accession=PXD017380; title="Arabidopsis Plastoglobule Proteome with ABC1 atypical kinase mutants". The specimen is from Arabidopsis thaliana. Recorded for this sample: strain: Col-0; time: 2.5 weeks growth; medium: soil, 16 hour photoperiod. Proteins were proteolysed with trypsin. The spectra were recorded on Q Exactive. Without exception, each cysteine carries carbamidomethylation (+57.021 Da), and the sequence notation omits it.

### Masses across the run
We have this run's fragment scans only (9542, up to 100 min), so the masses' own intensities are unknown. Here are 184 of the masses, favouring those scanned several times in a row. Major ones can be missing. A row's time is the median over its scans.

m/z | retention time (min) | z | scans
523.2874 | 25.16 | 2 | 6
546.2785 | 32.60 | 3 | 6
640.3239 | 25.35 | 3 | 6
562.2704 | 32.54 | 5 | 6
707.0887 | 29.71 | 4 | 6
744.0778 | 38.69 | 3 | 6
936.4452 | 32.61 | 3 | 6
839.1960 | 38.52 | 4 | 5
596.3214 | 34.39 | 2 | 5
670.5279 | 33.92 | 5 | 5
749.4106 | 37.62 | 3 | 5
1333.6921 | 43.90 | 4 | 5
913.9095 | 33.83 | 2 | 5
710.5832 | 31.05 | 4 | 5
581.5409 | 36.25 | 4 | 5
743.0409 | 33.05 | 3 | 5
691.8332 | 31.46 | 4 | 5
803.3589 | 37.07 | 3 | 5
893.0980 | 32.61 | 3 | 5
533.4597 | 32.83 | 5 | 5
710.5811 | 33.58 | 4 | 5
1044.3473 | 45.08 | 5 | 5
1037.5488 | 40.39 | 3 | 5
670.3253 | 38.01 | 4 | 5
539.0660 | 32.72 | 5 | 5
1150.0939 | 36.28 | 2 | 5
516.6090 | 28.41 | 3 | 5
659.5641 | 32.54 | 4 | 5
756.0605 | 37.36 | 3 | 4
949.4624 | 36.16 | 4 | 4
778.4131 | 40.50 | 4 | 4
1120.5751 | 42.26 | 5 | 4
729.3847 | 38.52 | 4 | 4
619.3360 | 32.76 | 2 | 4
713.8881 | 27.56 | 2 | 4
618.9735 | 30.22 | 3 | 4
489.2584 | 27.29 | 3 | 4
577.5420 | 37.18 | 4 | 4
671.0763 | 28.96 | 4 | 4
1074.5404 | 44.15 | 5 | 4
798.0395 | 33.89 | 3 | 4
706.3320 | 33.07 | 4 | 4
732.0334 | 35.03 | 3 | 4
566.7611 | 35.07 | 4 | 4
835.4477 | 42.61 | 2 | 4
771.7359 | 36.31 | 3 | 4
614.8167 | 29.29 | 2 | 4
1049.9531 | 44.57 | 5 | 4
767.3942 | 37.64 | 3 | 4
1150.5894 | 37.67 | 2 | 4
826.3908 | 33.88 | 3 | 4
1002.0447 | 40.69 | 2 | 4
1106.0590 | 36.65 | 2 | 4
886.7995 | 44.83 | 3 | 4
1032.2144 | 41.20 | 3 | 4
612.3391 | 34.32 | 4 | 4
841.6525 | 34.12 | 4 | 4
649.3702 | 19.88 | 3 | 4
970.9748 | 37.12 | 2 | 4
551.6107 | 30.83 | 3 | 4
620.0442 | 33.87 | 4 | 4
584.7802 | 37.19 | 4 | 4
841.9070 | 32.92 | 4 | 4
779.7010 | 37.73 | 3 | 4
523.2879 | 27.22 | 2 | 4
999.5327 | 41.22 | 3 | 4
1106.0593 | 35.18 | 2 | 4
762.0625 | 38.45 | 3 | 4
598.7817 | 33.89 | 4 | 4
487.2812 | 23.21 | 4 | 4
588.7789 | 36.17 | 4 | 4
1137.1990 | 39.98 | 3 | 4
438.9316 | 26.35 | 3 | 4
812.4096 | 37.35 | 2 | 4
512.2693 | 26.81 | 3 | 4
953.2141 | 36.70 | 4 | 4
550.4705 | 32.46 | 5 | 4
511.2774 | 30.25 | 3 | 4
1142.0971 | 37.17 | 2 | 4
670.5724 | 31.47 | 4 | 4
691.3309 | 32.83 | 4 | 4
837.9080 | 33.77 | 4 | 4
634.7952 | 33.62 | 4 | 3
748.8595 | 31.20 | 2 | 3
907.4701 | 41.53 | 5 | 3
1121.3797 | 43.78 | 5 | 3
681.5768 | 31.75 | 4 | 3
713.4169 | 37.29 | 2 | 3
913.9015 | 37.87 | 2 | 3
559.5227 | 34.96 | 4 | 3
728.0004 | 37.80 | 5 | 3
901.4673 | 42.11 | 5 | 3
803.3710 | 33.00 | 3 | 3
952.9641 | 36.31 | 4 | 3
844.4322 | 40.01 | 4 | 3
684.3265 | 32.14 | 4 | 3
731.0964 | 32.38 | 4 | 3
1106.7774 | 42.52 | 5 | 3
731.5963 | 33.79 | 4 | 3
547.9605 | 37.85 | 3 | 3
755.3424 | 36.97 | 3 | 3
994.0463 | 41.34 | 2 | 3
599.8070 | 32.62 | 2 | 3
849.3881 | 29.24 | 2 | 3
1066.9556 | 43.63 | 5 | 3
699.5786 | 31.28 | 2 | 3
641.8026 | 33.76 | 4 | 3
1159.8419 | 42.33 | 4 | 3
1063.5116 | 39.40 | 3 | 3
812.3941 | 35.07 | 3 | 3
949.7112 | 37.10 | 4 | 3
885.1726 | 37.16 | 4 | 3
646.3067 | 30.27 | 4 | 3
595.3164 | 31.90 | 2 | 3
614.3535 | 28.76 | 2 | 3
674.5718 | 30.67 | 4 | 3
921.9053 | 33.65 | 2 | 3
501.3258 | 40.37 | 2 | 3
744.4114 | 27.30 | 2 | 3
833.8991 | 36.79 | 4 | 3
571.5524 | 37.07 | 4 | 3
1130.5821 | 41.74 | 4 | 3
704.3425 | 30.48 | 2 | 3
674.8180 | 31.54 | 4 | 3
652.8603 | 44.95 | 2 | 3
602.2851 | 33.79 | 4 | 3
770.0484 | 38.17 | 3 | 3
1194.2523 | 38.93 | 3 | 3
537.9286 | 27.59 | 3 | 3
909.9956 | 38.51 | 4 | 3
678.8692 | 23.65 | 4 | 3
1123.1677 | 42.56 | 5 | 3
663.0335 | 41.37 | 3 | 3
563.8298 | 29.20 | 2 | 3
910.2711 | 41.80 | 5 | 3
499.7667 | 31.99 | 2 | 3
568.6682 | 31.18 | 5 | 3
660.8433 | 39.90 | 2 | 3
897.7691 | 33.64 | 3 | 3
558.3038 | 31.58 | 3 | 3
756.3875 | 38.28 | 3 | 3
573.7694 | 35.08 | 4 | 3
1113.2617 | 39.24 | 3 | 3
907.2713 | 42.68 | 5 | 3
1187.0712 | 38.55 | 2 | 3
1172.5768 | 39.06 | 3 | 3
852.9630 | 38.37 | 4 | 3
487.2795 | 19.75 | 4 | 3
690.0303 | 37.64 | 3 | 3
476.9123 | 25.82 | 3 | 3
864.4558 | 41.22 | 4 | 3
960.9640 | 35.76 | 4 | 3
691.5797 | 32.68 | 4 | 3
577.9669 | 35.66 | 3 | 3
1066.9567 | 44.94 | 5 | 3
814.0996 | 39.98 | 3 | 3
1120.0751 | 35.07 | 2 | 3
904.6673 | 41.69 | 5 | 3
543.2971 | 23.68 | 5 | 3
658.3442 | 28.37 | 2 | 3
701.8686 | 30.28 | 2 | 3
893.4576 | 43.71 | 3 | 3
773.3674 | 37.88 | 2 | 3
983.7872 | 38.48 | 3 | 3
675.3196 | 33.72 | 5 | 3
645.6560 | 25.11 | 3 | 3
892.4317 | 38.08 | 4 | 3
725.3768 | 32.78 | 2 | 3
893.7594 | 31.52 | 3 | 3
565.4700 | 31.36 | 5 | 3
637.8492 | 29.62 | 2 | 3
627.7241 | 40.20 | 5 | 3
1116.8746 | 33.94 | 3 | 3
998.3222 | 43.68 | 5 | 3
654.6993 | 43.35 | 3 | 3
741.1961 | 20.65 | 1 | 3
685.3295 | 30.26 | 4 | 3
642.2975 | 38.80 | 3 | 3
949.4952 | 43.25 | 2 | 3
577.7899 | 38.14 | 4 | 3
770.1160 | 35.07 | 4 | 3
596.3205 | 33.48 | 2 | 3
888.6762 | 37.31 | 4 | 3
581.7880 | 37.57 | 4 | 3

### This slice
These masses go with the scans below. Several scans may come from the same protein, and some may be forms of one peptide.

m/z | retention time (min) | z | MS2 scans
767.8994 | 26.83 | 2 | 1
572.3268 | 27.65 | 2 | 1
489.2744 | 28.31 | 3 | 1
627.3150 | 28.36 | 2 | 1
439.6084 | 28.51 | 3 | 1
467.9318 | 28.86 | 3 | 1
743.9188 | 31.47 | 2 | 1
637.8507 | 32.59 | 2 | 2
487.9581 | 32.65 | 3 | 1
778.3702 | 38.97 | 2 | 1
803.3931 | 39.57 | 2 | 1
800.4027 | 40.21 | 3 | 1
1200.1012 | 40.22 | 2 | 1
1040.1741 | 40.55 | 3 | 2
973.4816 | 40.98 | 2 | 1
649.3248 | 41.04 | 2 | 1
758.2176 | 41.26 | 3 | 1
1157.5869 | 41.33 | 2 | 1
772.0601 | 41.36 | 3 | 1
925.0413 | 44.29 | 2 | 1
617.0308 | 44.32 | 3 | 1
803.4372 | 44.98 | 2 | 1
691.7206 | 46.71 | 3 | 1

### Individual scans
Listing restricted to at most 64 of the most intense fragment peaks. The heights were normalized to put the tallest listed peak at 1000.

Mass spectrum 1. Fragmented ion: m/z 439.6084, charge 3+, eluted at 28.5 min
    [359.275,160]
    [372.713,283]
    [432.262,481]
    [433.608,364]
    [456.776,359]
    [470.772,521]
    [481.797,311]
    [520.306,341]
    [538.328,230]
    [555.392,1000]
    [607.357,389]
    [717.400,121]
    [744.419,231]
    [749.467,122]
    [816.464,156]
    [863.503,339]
Fragment ions: y5 at 555.392, y7 +GH at 749.467, y8 +N at 863.503, y8^2 at 432.262, y9^2 +V at 481.797, y10^2 +L at 538.328, b6-H2O at 607.357, b7-H2O at 744.419, b7-H2O^2 at 372.713, b9-H2O^2 at 470.772, b10-H2O^2 at 520.306, p-H2O^3 at 433.608
Likeliest peptide: QLLVNGHPVVIK
Confidence: probable, 90%
Alternatives: none found
From: beta-galactosidase (AT9943_LOCUS13609, A0A7G2EWN3)

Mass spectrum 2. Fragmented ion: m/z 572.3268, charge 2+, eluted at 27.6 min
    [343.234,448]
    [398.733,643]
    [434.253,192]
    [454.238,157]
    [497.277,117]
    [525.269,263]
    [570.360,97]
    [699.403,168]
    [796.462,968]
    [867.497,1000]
Fragment ions: y3 +PVK at 343.234, y5 +QV at 570.360, y6 +E at 699.403, y7 +P at 796.462, y7^2 at 398.733, y8 +A at 867.497, y8^2 at 434.253
Likeliest peptide: YIAPEQVPVK
Confidence: confident, 99%
Alternatives: none found
From: Patellin-1 (PATL1, Q56WK6)

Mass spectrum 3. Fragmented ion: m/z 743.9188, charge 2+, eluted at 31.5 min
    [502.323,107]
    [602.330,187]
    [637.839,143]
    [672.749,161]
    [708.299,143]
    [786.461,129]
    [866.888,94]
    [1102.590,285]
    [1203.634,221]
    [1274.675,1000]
Fragment ions: y4 at 502.323, y6 +HF at 786.461, y10 at 1102.590, y11 +T at 1203.634, y11^2 at 602.330, y12 +A at 1274.675, y12^2 at 637.839
Likeliest peptide: IVATSGTAHFLELK
Confidence: probable, 90%
Alternatives: none found
From: Carbamoyl phosphate synthase arginine-specific large chain, chloroplastic (CARB, Q42601)

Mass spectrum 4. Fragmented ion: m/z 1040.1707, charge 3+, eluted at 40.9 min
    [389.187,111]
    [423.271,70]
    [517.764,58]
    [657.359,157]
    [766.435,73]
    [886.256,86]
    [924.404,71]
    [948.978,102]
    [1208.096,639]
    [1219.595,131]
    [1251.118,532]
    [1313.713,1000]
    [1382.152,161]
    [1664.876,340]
Fragment ions: y6 at 766.435, y11 at 1313.713, y11^2 at 657.359, y14 +GFF at 1664.876, y16^2 +TM at 948.978, y22^2 at 1251.118
Likeliest peptide: ATIANM[Oxidation]SPEYGATMGFFPVDHVTLEYLK
Confidence: possible, 60%
Alternatives: none found
From: Aconitate hydratase 2, mitochondrial (ACO2, Q94A28), if the peptide is right

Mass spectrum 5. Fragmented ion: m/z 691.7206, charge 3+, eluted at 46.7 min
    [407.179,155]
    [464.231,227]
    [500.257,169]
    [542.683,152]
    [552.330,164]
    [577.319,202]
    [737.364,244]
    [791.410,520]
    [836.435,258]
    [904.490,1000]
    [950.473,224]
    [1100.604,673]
Fragment ions: y4 at 464.231, y5 +L at 577.319, y7 +VD at 791.410, y8 +L at 904.490, y10 +PV at 1100.604
Likeliest peptide: VILQDFTGVPVLVDLASMR
Confidence: probable, 90%
Alternatives: none found
From: Aconitate hydratase 2, mitochondrial (ACO2, Q94A28)

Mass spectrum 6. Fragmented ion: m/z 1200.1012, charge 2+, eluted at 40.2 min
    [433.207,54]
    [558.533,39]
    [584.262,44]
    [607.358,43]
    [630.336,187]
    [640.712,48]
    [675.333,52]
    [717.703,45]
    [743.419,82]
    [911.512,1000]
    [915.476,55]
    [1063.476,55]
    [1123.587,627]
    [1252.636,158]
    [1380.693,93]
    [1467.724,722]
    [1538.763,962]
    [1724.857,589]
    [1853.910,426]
Fragment ions: y7 at 630.336, y8 +L at 743.419, y10 +PA at 911.512, y12 +PD at 1123.587, y13 +E at 1252.636, y14 +Q at 1380.693, y15 +S at 1467.724, y16 +A at 1538.763, y18 +SV at 1724.857, y19 +E at 1853.910, b4 at 433.207, b6 +LE at 675.333
Likeliest peptide: LGFDLESVASQEPDPALGNGGLGR
Confidence: probable, 90%
Alternatives: none found
From: Alpha-glucan phosphorylase 1 (PHS1, Q9LIB2)

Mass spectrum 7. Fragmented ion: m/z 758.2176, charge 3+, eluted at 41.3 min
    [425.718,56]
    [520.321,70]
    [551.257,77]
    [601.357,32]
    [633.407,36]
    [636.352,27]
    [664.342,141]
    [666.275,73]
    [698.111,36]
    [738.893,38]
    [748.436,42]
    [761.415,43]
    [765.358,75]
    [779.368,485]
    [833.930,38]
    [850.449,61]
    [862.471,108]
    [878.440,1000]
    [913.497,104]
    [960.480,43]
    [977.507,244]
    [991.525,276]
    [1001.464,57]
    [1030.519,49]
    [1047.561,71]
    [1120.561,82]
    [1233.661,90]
Fragment ions: nothing assigned
Likeliest peptide: unassigned

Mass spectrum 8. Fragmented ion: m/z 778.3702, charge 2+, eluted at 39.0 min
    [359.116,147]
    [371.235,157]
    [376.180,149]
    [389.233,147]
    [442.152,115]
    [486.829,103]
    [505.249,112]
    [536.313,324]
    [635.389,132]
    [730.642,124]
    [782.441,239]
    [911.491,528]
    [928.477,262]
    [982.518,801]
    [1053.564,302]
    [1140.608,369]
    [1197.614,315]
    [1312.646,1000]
Fragment ions: y3 +ELK at 389.233, y4 +F at 536.313, y6 +FV at 782.441, y7 +E at 911.491, y8 +A at 982.518, y9 +A at 1053.564, y10 +S at 1140.608, y11 +G at 1197.614, y12 +D at 1312.646, b3 +NED at 359.116, y3-H2O at 371.235
Likeliest peptide: NEDGSAAEFVFELK
Confidence: confident, 99%
Alternatives: none found
From: Isoleucine--tRNA ligase, chloroplastic/mitochondrial (OVA2, Q8RXK8)

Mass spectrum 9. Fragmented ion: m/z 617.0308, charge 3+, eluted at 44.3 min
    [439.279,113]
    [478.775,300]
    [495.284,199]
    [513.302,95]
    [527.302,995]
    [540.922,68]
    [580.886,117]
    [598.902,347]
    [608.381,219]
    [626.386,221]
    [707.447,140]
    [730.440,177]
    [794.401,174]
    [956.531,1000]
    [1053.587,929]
Fragment ions: y6 at 730.440, y8 +PE at 956.531, y8^2 at 478.775, y9 +P at 1053.587, y9^2 at 527.302, b5 at 513.302, b6 +L at 626.386, b5-H2O at 495.284, b6-H2O at 608.381, b7-H2O at 707.447
Likeliest peptide: QTLLGLVAPPELVEELK
Confidence: probable, 90%
Alternatives: none found
From: Alpha-glucan water dikinase 1, chloroplastic (GWD1, Q9SAC6)

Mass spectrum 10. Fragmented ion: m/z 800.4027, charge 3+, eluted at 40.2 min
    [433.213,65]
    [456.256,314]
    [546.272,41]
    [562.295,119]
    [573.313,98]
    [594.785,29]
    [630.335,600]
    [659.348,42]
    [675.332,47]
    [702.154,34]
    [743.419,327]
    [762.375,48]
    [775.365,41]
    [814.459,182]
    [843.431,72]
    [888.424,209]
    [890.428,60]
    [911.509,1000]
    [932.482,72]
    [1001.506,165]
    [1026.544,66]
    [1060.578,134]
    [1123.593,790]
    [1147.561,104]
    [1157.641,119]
Same neutral mass as scan 6, at another charge and at about the same time. Recurring here: that scan's b4, b6, y7, y8, y10 and y12.
Fragment ions: y6 at 573.313, y7 +G at 630.335, y8 +L at 743.419, y9 +A at 814.459, y10 +P at 911.509, y10^2 at 456.256, y11 +D at 1026.544, y12 +P at 1123.593, y12^2 at 562.295, b4 at 433.213, b6 +LE at 675.332, b7 +S at 762.375, b9 +VA at 932.482, b11 +SQ at 1147.561, b8-H2O at 843.431, b10-H2O at 1001.506
Likeliest peptide: LGFDLESVASQEPDPALGNGGLGR
Confidence: confident, 99%
Alternatives: none found
From: Alpha-glucan phosphorylase 1 (PHS1, Q9LIB2)

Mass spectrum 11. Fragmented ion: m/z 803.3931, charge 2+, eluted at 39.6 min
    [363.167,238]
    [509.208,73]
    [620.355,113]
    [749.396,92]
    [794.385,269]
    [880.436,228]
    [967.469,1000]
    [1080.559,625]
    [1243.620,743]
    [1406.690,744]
Fragment ions: y5 at 620.355, y6 +E at 749.396, y7 +M at 880.436, y8 +S at 967.469, y9 +L at 1080.559, y10 +Y at 1243.620, y11 +Y at 1406.690, b3 +QAY at 363.167, b4-NH3 at 509.208, p-H2O^2 at 794.385
Likeliest peptide: QAYYLSMEFLQGR
Confidence: confident, 99%
Alternatives: none found
From: Alpha-glucan phosphorylase 1 (PHS1, Q9LIB2)

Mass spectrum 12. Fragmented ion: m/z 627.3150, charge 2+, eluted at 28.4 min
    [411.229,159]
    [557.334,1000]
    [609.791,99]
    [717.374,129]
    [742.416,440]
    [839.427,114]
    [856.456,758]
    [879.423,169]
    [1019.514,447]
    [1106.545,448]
Fragment ions: y5 at 557.334, y7 +GQ at 742.416, y8 +N at 856.456, y9 +Y at 1019.514, y10 +S at 1106.545, y8-NH3 at 839.427, int. PAEI at 411.229
Likeliest peptide: FSYNGQPAEIK
Confidence: confident, 99%
Alternatives: none found
From: Aconitate hydratase 2, mitochondrial (ACO2, Q94A28)

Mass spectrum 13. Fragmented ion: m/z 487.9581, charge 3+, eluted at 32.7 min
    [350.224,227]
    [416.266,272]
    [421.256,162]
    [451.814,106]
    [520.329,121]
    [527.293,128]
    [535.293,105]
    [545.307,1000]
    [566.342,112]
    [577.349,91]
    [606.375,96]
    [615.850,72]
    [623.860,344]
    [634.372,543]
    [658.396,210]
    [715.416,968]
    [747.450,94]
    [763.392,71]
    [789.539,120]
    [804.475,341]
Fragment ions: y3 +QIR at 416.266, y4 +E at 545.307, y5 +I at 658.396, y6 +G at 715.416, y12^2 at 606.375, b3 +IHV at 350.224, b4 +A at 421.256, b5 +V at 520.329, b6 +G at 577.349, b7 +G at 634.372, b8 +L at 747.450, b9 +G at 804.475, y4-H2O at 527.293
Likeliest peptide: IHVAVGGLGIEQIR
Confidence: confident, 99%
Alternatives: none found
From: Jacalin-related lectin 5 (JAL5, Q9ZU23)

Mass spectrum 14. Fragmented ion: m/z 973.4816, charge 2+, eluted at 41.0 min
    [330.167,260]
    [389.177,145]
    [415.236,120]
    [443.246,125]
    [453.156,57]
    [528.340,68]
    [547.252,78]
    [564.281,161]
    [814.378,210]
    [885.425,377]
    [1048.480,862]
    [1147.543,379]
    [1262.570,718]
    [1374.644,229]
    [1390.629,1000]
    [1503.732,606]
Fragment ions: y4 at 564.281, y6 +SY at 814.378, y7 +A at 885.425, y8 +Y at 1048.480, y9 +V at 1147.543, y10 +D at 1262.570, y11 +Q at 1390.629, y12 +L at 1503.732, b3 +LTD at 330.167, b4 +L at 443.246, y4-NH3 at 547.252
Likeliest peptide: LTDLLQDVYASYPEYR
Confidence: confident, 99%
Alternatives: none found
From: Alpha-glucan water dikinase 1, chloroplastic (GWD1, Q9SAC6)

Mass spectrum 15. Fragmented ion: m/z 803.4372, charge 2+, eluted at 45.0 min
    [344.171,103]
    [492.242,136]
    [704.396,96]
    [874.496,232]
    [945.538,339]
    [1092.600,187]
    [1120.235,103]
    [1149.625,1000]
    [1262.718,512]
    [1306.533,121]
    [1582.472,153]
Fragment ions: y3 +WMR at 492.242, y5 +LV at 704.396, y7 +GI at 874.496, y8 +A at 945.538, y9 +F at 1092.600, y10 +G at 1149.625, y11 +L at 1262.718
Likeliest peptide: SAGQLGFAGILVWMR
Confidence: confident, 99%
Alternatives: none found
From: Alpha-glucan water dikinase 1, chloroplastic (GWD1, Q9SAC6)

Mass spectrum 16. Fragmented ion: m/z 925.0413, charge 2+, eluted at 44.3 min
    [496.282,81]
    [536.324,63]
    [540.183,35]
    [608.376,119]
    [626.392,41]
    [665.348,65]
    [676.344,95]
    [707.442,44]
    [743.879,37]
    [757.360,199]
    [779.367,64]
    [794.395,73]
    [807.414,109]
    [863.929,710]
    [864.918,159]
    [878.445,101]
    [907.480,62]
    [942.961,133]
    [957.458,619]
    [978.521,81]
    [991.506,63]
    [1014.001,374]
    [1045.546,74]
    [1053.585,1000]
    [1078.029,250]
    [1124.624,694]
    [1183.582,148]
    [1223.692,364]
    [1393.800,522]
Fragment ions: y9 at 1053.585, y10 +A at 1124.624, y11 +V at 1223.692, y13 +GL at 1393.800, b6 at 626.392, b5-NH3 at 496.282, b6-H2O at 608.376, b7-H2O at 707.442
Likeliest peptide: QTLLGLVAPPELVEELK
Confidence: probable, 90%
Alternatives: none found
From: Alpha-glucan water dikinase 1, chloroplastic (GWD1, Q9SAC6)

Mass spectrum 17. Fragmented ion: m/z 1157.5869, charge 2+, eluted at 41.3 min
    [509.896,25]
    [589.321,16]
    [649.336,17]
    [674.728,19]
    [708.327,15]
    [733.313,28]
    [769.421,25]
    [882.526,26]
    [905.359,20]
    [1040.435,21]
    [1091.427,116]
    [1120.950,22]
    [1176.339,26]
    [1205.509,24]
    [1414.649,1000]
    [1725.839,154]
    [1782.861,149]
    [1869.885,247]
Fragment ions: y6 at 733.313, y8 +GD at 905.359, y10 +GE at 1091.427, y13 +PII at 1414.649, y16 +PTI at 1725.839, y17 +G at 1782.861, y18 +S at 1869.885, b8-H2O at 769.421
Likeliest peptide: FAILSGPTIPIIGEGDEEANDR
Confidence: probable, 90%
Alternatives: none found
From: Probable glutamyl endopeptidase, chloroplastic (GEP, Q8VZF3)

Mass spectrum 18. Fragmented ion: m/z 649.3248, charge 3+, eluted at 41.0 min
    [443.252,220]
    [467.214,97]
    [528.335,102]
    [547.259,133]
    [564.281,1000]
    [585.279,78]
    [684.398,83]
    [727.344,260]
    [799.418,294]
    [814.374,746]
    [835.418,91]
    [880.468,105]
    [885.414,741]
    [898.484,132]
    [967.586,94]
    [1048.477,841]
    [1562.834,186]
The same neutral mass as scan 14, in a different charge state and at about the same time. The peaks in common include that scan's b4, y4, y6, y7 and y8.
Fragment ions: y4 at 564.281, y5 +Y at 727.344, y6 +S at 814.374, y7 +A at 885.414, y8 +Y at 1048.477, b4 at 443.252, b6 +LQ at 684.398, b7 +D at 799.418, b8 +V at 898.484, y4-NH3 at 547.259
Likeliest peptide: LTDLLQDVYASYPEYR
Confidence: confident, 99%
Alternatives: none found
From: Alpha-glucan water dikinase 1, chloroplastic (GWD1, Q9SAC6)

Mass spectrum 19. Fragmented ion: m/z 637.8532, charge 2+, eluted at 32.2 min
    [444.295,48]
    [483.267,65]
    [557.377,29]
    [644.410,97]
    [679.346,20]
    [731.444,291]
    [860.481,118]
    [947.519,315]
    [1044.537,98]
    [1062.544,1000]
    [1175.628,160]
Fragment ions: y4 at 444.295, y5 +I at 557.377, y6 +S at 644.410, y7 +S at 731.444, y8 +E at 860.481, y9 +S at 947.519, y10 +D at 1062.544, y11 +L at 1175.628, y10-H2O at 1044.537
Likeliest peptide: VLDSESSIVGIR
Confidence: confident, 99%
Alternatives: none found
From: beta-galactosidase (AT9943_LOCUS13609, A0A7G2EWN3)

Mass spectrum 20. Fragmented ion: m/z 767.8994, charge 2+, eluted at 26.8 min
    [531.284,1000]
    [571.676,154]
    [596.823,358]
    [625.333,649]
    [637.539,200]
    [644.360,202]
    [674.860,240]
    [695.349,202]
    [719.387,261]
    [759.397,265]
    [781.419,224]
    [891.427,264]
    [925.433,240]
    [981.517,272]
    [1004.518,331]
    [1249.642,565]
Fragment ions: y5 at 531.284, y6 +I at 644.360, y7 +H at 781.419, y9 +TV at 981.517, y11^2 +PN at 596.823, y12 +G at 1249.642, y12^2 at 625.333, y13^2 +V at 674.860, b9 at 891.427, b10 +I at 1004.518, p-NH3^2 at 759.397
Likeliest peptide: GEVGPNTVHIPTGEK
Confidence: confident, 99%
Alternatives: none found
From: Aconitate hydratase 2, mitochondrial (ACO2, Q94A28)

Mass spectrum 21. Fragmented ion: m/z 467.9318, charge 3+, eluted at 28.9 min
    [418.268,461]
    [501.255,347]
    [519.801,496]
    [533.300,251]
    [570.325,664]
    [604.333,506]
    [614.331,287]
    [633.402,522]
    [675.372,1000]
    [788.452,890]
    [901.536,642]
Fragment ions: y4 at 418.268, y5 +D at 533.300, y6 +A at 604.333, y7 +A at 675.372, y8 +L at 788.452, y9 +L at 901.536, y10^2 +H at 519.801, y11^2 +T at 570.325, b5 at 614.331
Likeliest peptide: YVTHLLAADVATK
Confidence: confident, 99%
Alternatives: none found
From: UDP-glucose:glycoprotein glucosyltransferase (UGGT, Q0WL80)

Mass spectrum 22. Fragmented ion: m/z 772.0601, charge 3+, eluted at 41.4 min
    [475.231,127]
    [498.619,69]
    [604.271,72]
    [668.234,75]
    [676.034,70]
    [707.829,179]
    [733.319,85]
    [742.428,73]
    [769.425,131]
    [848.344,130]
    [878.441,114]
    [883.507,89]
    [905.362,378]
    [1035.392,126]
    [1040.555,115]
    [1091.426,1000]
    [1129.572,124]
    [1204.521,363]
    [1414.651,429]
The same neutral mass as scan 17, in a different charge state and at about the same time. Shared peaks include scan 17's y6, y8, y10 and y13.
Fragment ions: y4 at 475.231, y5 +E at 604.271, y6 +E at 733.319, y7 +D at 848.344, y8 +G at 905.362, y10 +GE at 1091.426, y11 +I at 1204.521, y13 +PI at 1414.651, y13^2 at 707.829, b8-H2O at 769.425
Likeliest peptide: FAILSGPTIPIIGEGDEEANDR
Confidence: probable, 90%
Alternatives: none found
From: Probable glutamyl endopeptidase, chloroplastic (GEP, Q8VZF3)

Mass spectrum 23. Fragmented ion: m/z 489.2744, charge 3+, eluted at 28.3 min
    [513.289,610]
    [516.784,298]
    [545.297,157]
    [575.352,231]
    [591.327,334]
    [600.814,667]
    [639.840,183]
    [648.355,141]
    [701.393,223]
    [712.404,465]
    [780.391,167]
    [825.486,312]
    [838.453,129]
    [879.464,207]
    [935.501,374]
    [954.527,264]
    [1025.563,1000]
Fragment ions: y6 at 712.404, y7 +I at 825.486, y8 +E at 954.527, y9 +A at 1025.563, y9^2 at 513.289, y11^2 +GV at 591.327, y12^2 +N at 648.355, y12-NH3^2 at 639.840
Likeliest peptide: AVNGVAEIHSEIVK
Confidence: probable, 90%
Alternatives: none found
From: Alpha-glucan phosphorylase 1 (PHS1, Q9LIB2)

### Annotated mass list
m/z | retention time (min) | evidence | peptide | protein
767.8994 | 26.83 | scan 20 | GEVGPNTVHIPTGEK | ACO2
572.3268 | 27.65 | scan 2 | YIAPEQVPVK | PATL1
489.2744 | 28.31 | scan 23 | AVNGVAEIHSEIVK | PHS1
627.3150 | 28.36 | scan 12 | FSYNGQPAEIK | ACO2
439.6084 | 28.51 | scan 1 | QLLVNGHPVVIK | beta-galactosidase (A0A7G2EWN3)
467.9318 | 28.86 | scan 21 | YVTHLLAADVATK | UGGT
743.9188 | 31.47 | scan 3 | IVATSGTAHFLELK | CARB
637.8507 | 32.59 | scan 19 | VLDSESSIVGIR | beta-galactosidase (A0A7G2EWN3)
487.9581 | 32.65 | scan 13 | IHVAVGGLGIEQIR | JAL5
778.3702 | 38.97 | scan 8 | NEDGSAAEFVFELK | OVA2
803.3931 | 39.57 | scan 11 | QAYYLSMEFLQGR | PHS1
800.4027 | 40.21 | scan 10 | LGFDLESVASQEPDPALGNGGLGR | PHS1
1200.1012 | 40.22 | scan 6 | LGFDLESVASQEPDPALGNGGLGR | PHS1
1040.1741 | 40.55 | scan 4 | ATIANM[Oxidation]SPEYGATMGFFPVDHVTLEYLK (uncertain) | ACO2, if the peptide is right
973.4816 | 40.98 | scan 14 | LTDLLQDVYASYPEYR | GWD1
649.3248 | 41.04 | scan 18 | LTDLLQDVYASYPEYR | GWD1
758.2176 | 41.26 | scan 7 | unknown | -
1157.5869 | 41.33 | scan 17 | FAILSGPTIPIIGEGDEEANDR | GEP
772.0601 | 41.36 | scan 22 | FAILSGPTIPIIGEGDEEANDR | GEP
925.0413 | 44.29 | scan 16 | QTLLGLVAPPELVEELK | GWD1
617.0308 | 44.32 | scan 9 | QTLLGLVAPPELVEELK | GWD1
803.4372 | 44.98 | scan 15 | SAGQLGFAGILVWMR | GWD1
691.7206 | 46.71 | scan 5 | VILQDFTGVPVLVDLASMR | ACO2

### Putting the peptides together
- Scans 1 and 19: 2 peptides of beta-galactosidase (AT9943_LOCUS13609, A0A7G2EWN3). These scans cover residues 415-426 and 434-445 of its 1361 residues.
- Scans 5, 12 and 20: 3 peptides of Aconitate hydratase 2, mitochondrial (ACO2, Q94A28). These scans cover residues 184-202, 516-526 and 837-851 of its 995 residues. Scan 4 may belong here too.
- Scans 6, 10, 11 and 23: 3 peptides of Alpha-glucan phosphorylase 1 (PHS1, Q9LIB2). These scans cover residues 150-162, 184-207 and 574-587 of its 962 residues.
- Scans 9, 14, 15, 16 and 18: 3 peptides of Alpha-glucan water dikinase 1, chloroplastic (GWD1, Q9SAC6). These scans cover residues 528-542, 569-584 and 1160-1176 of its 1399 residues.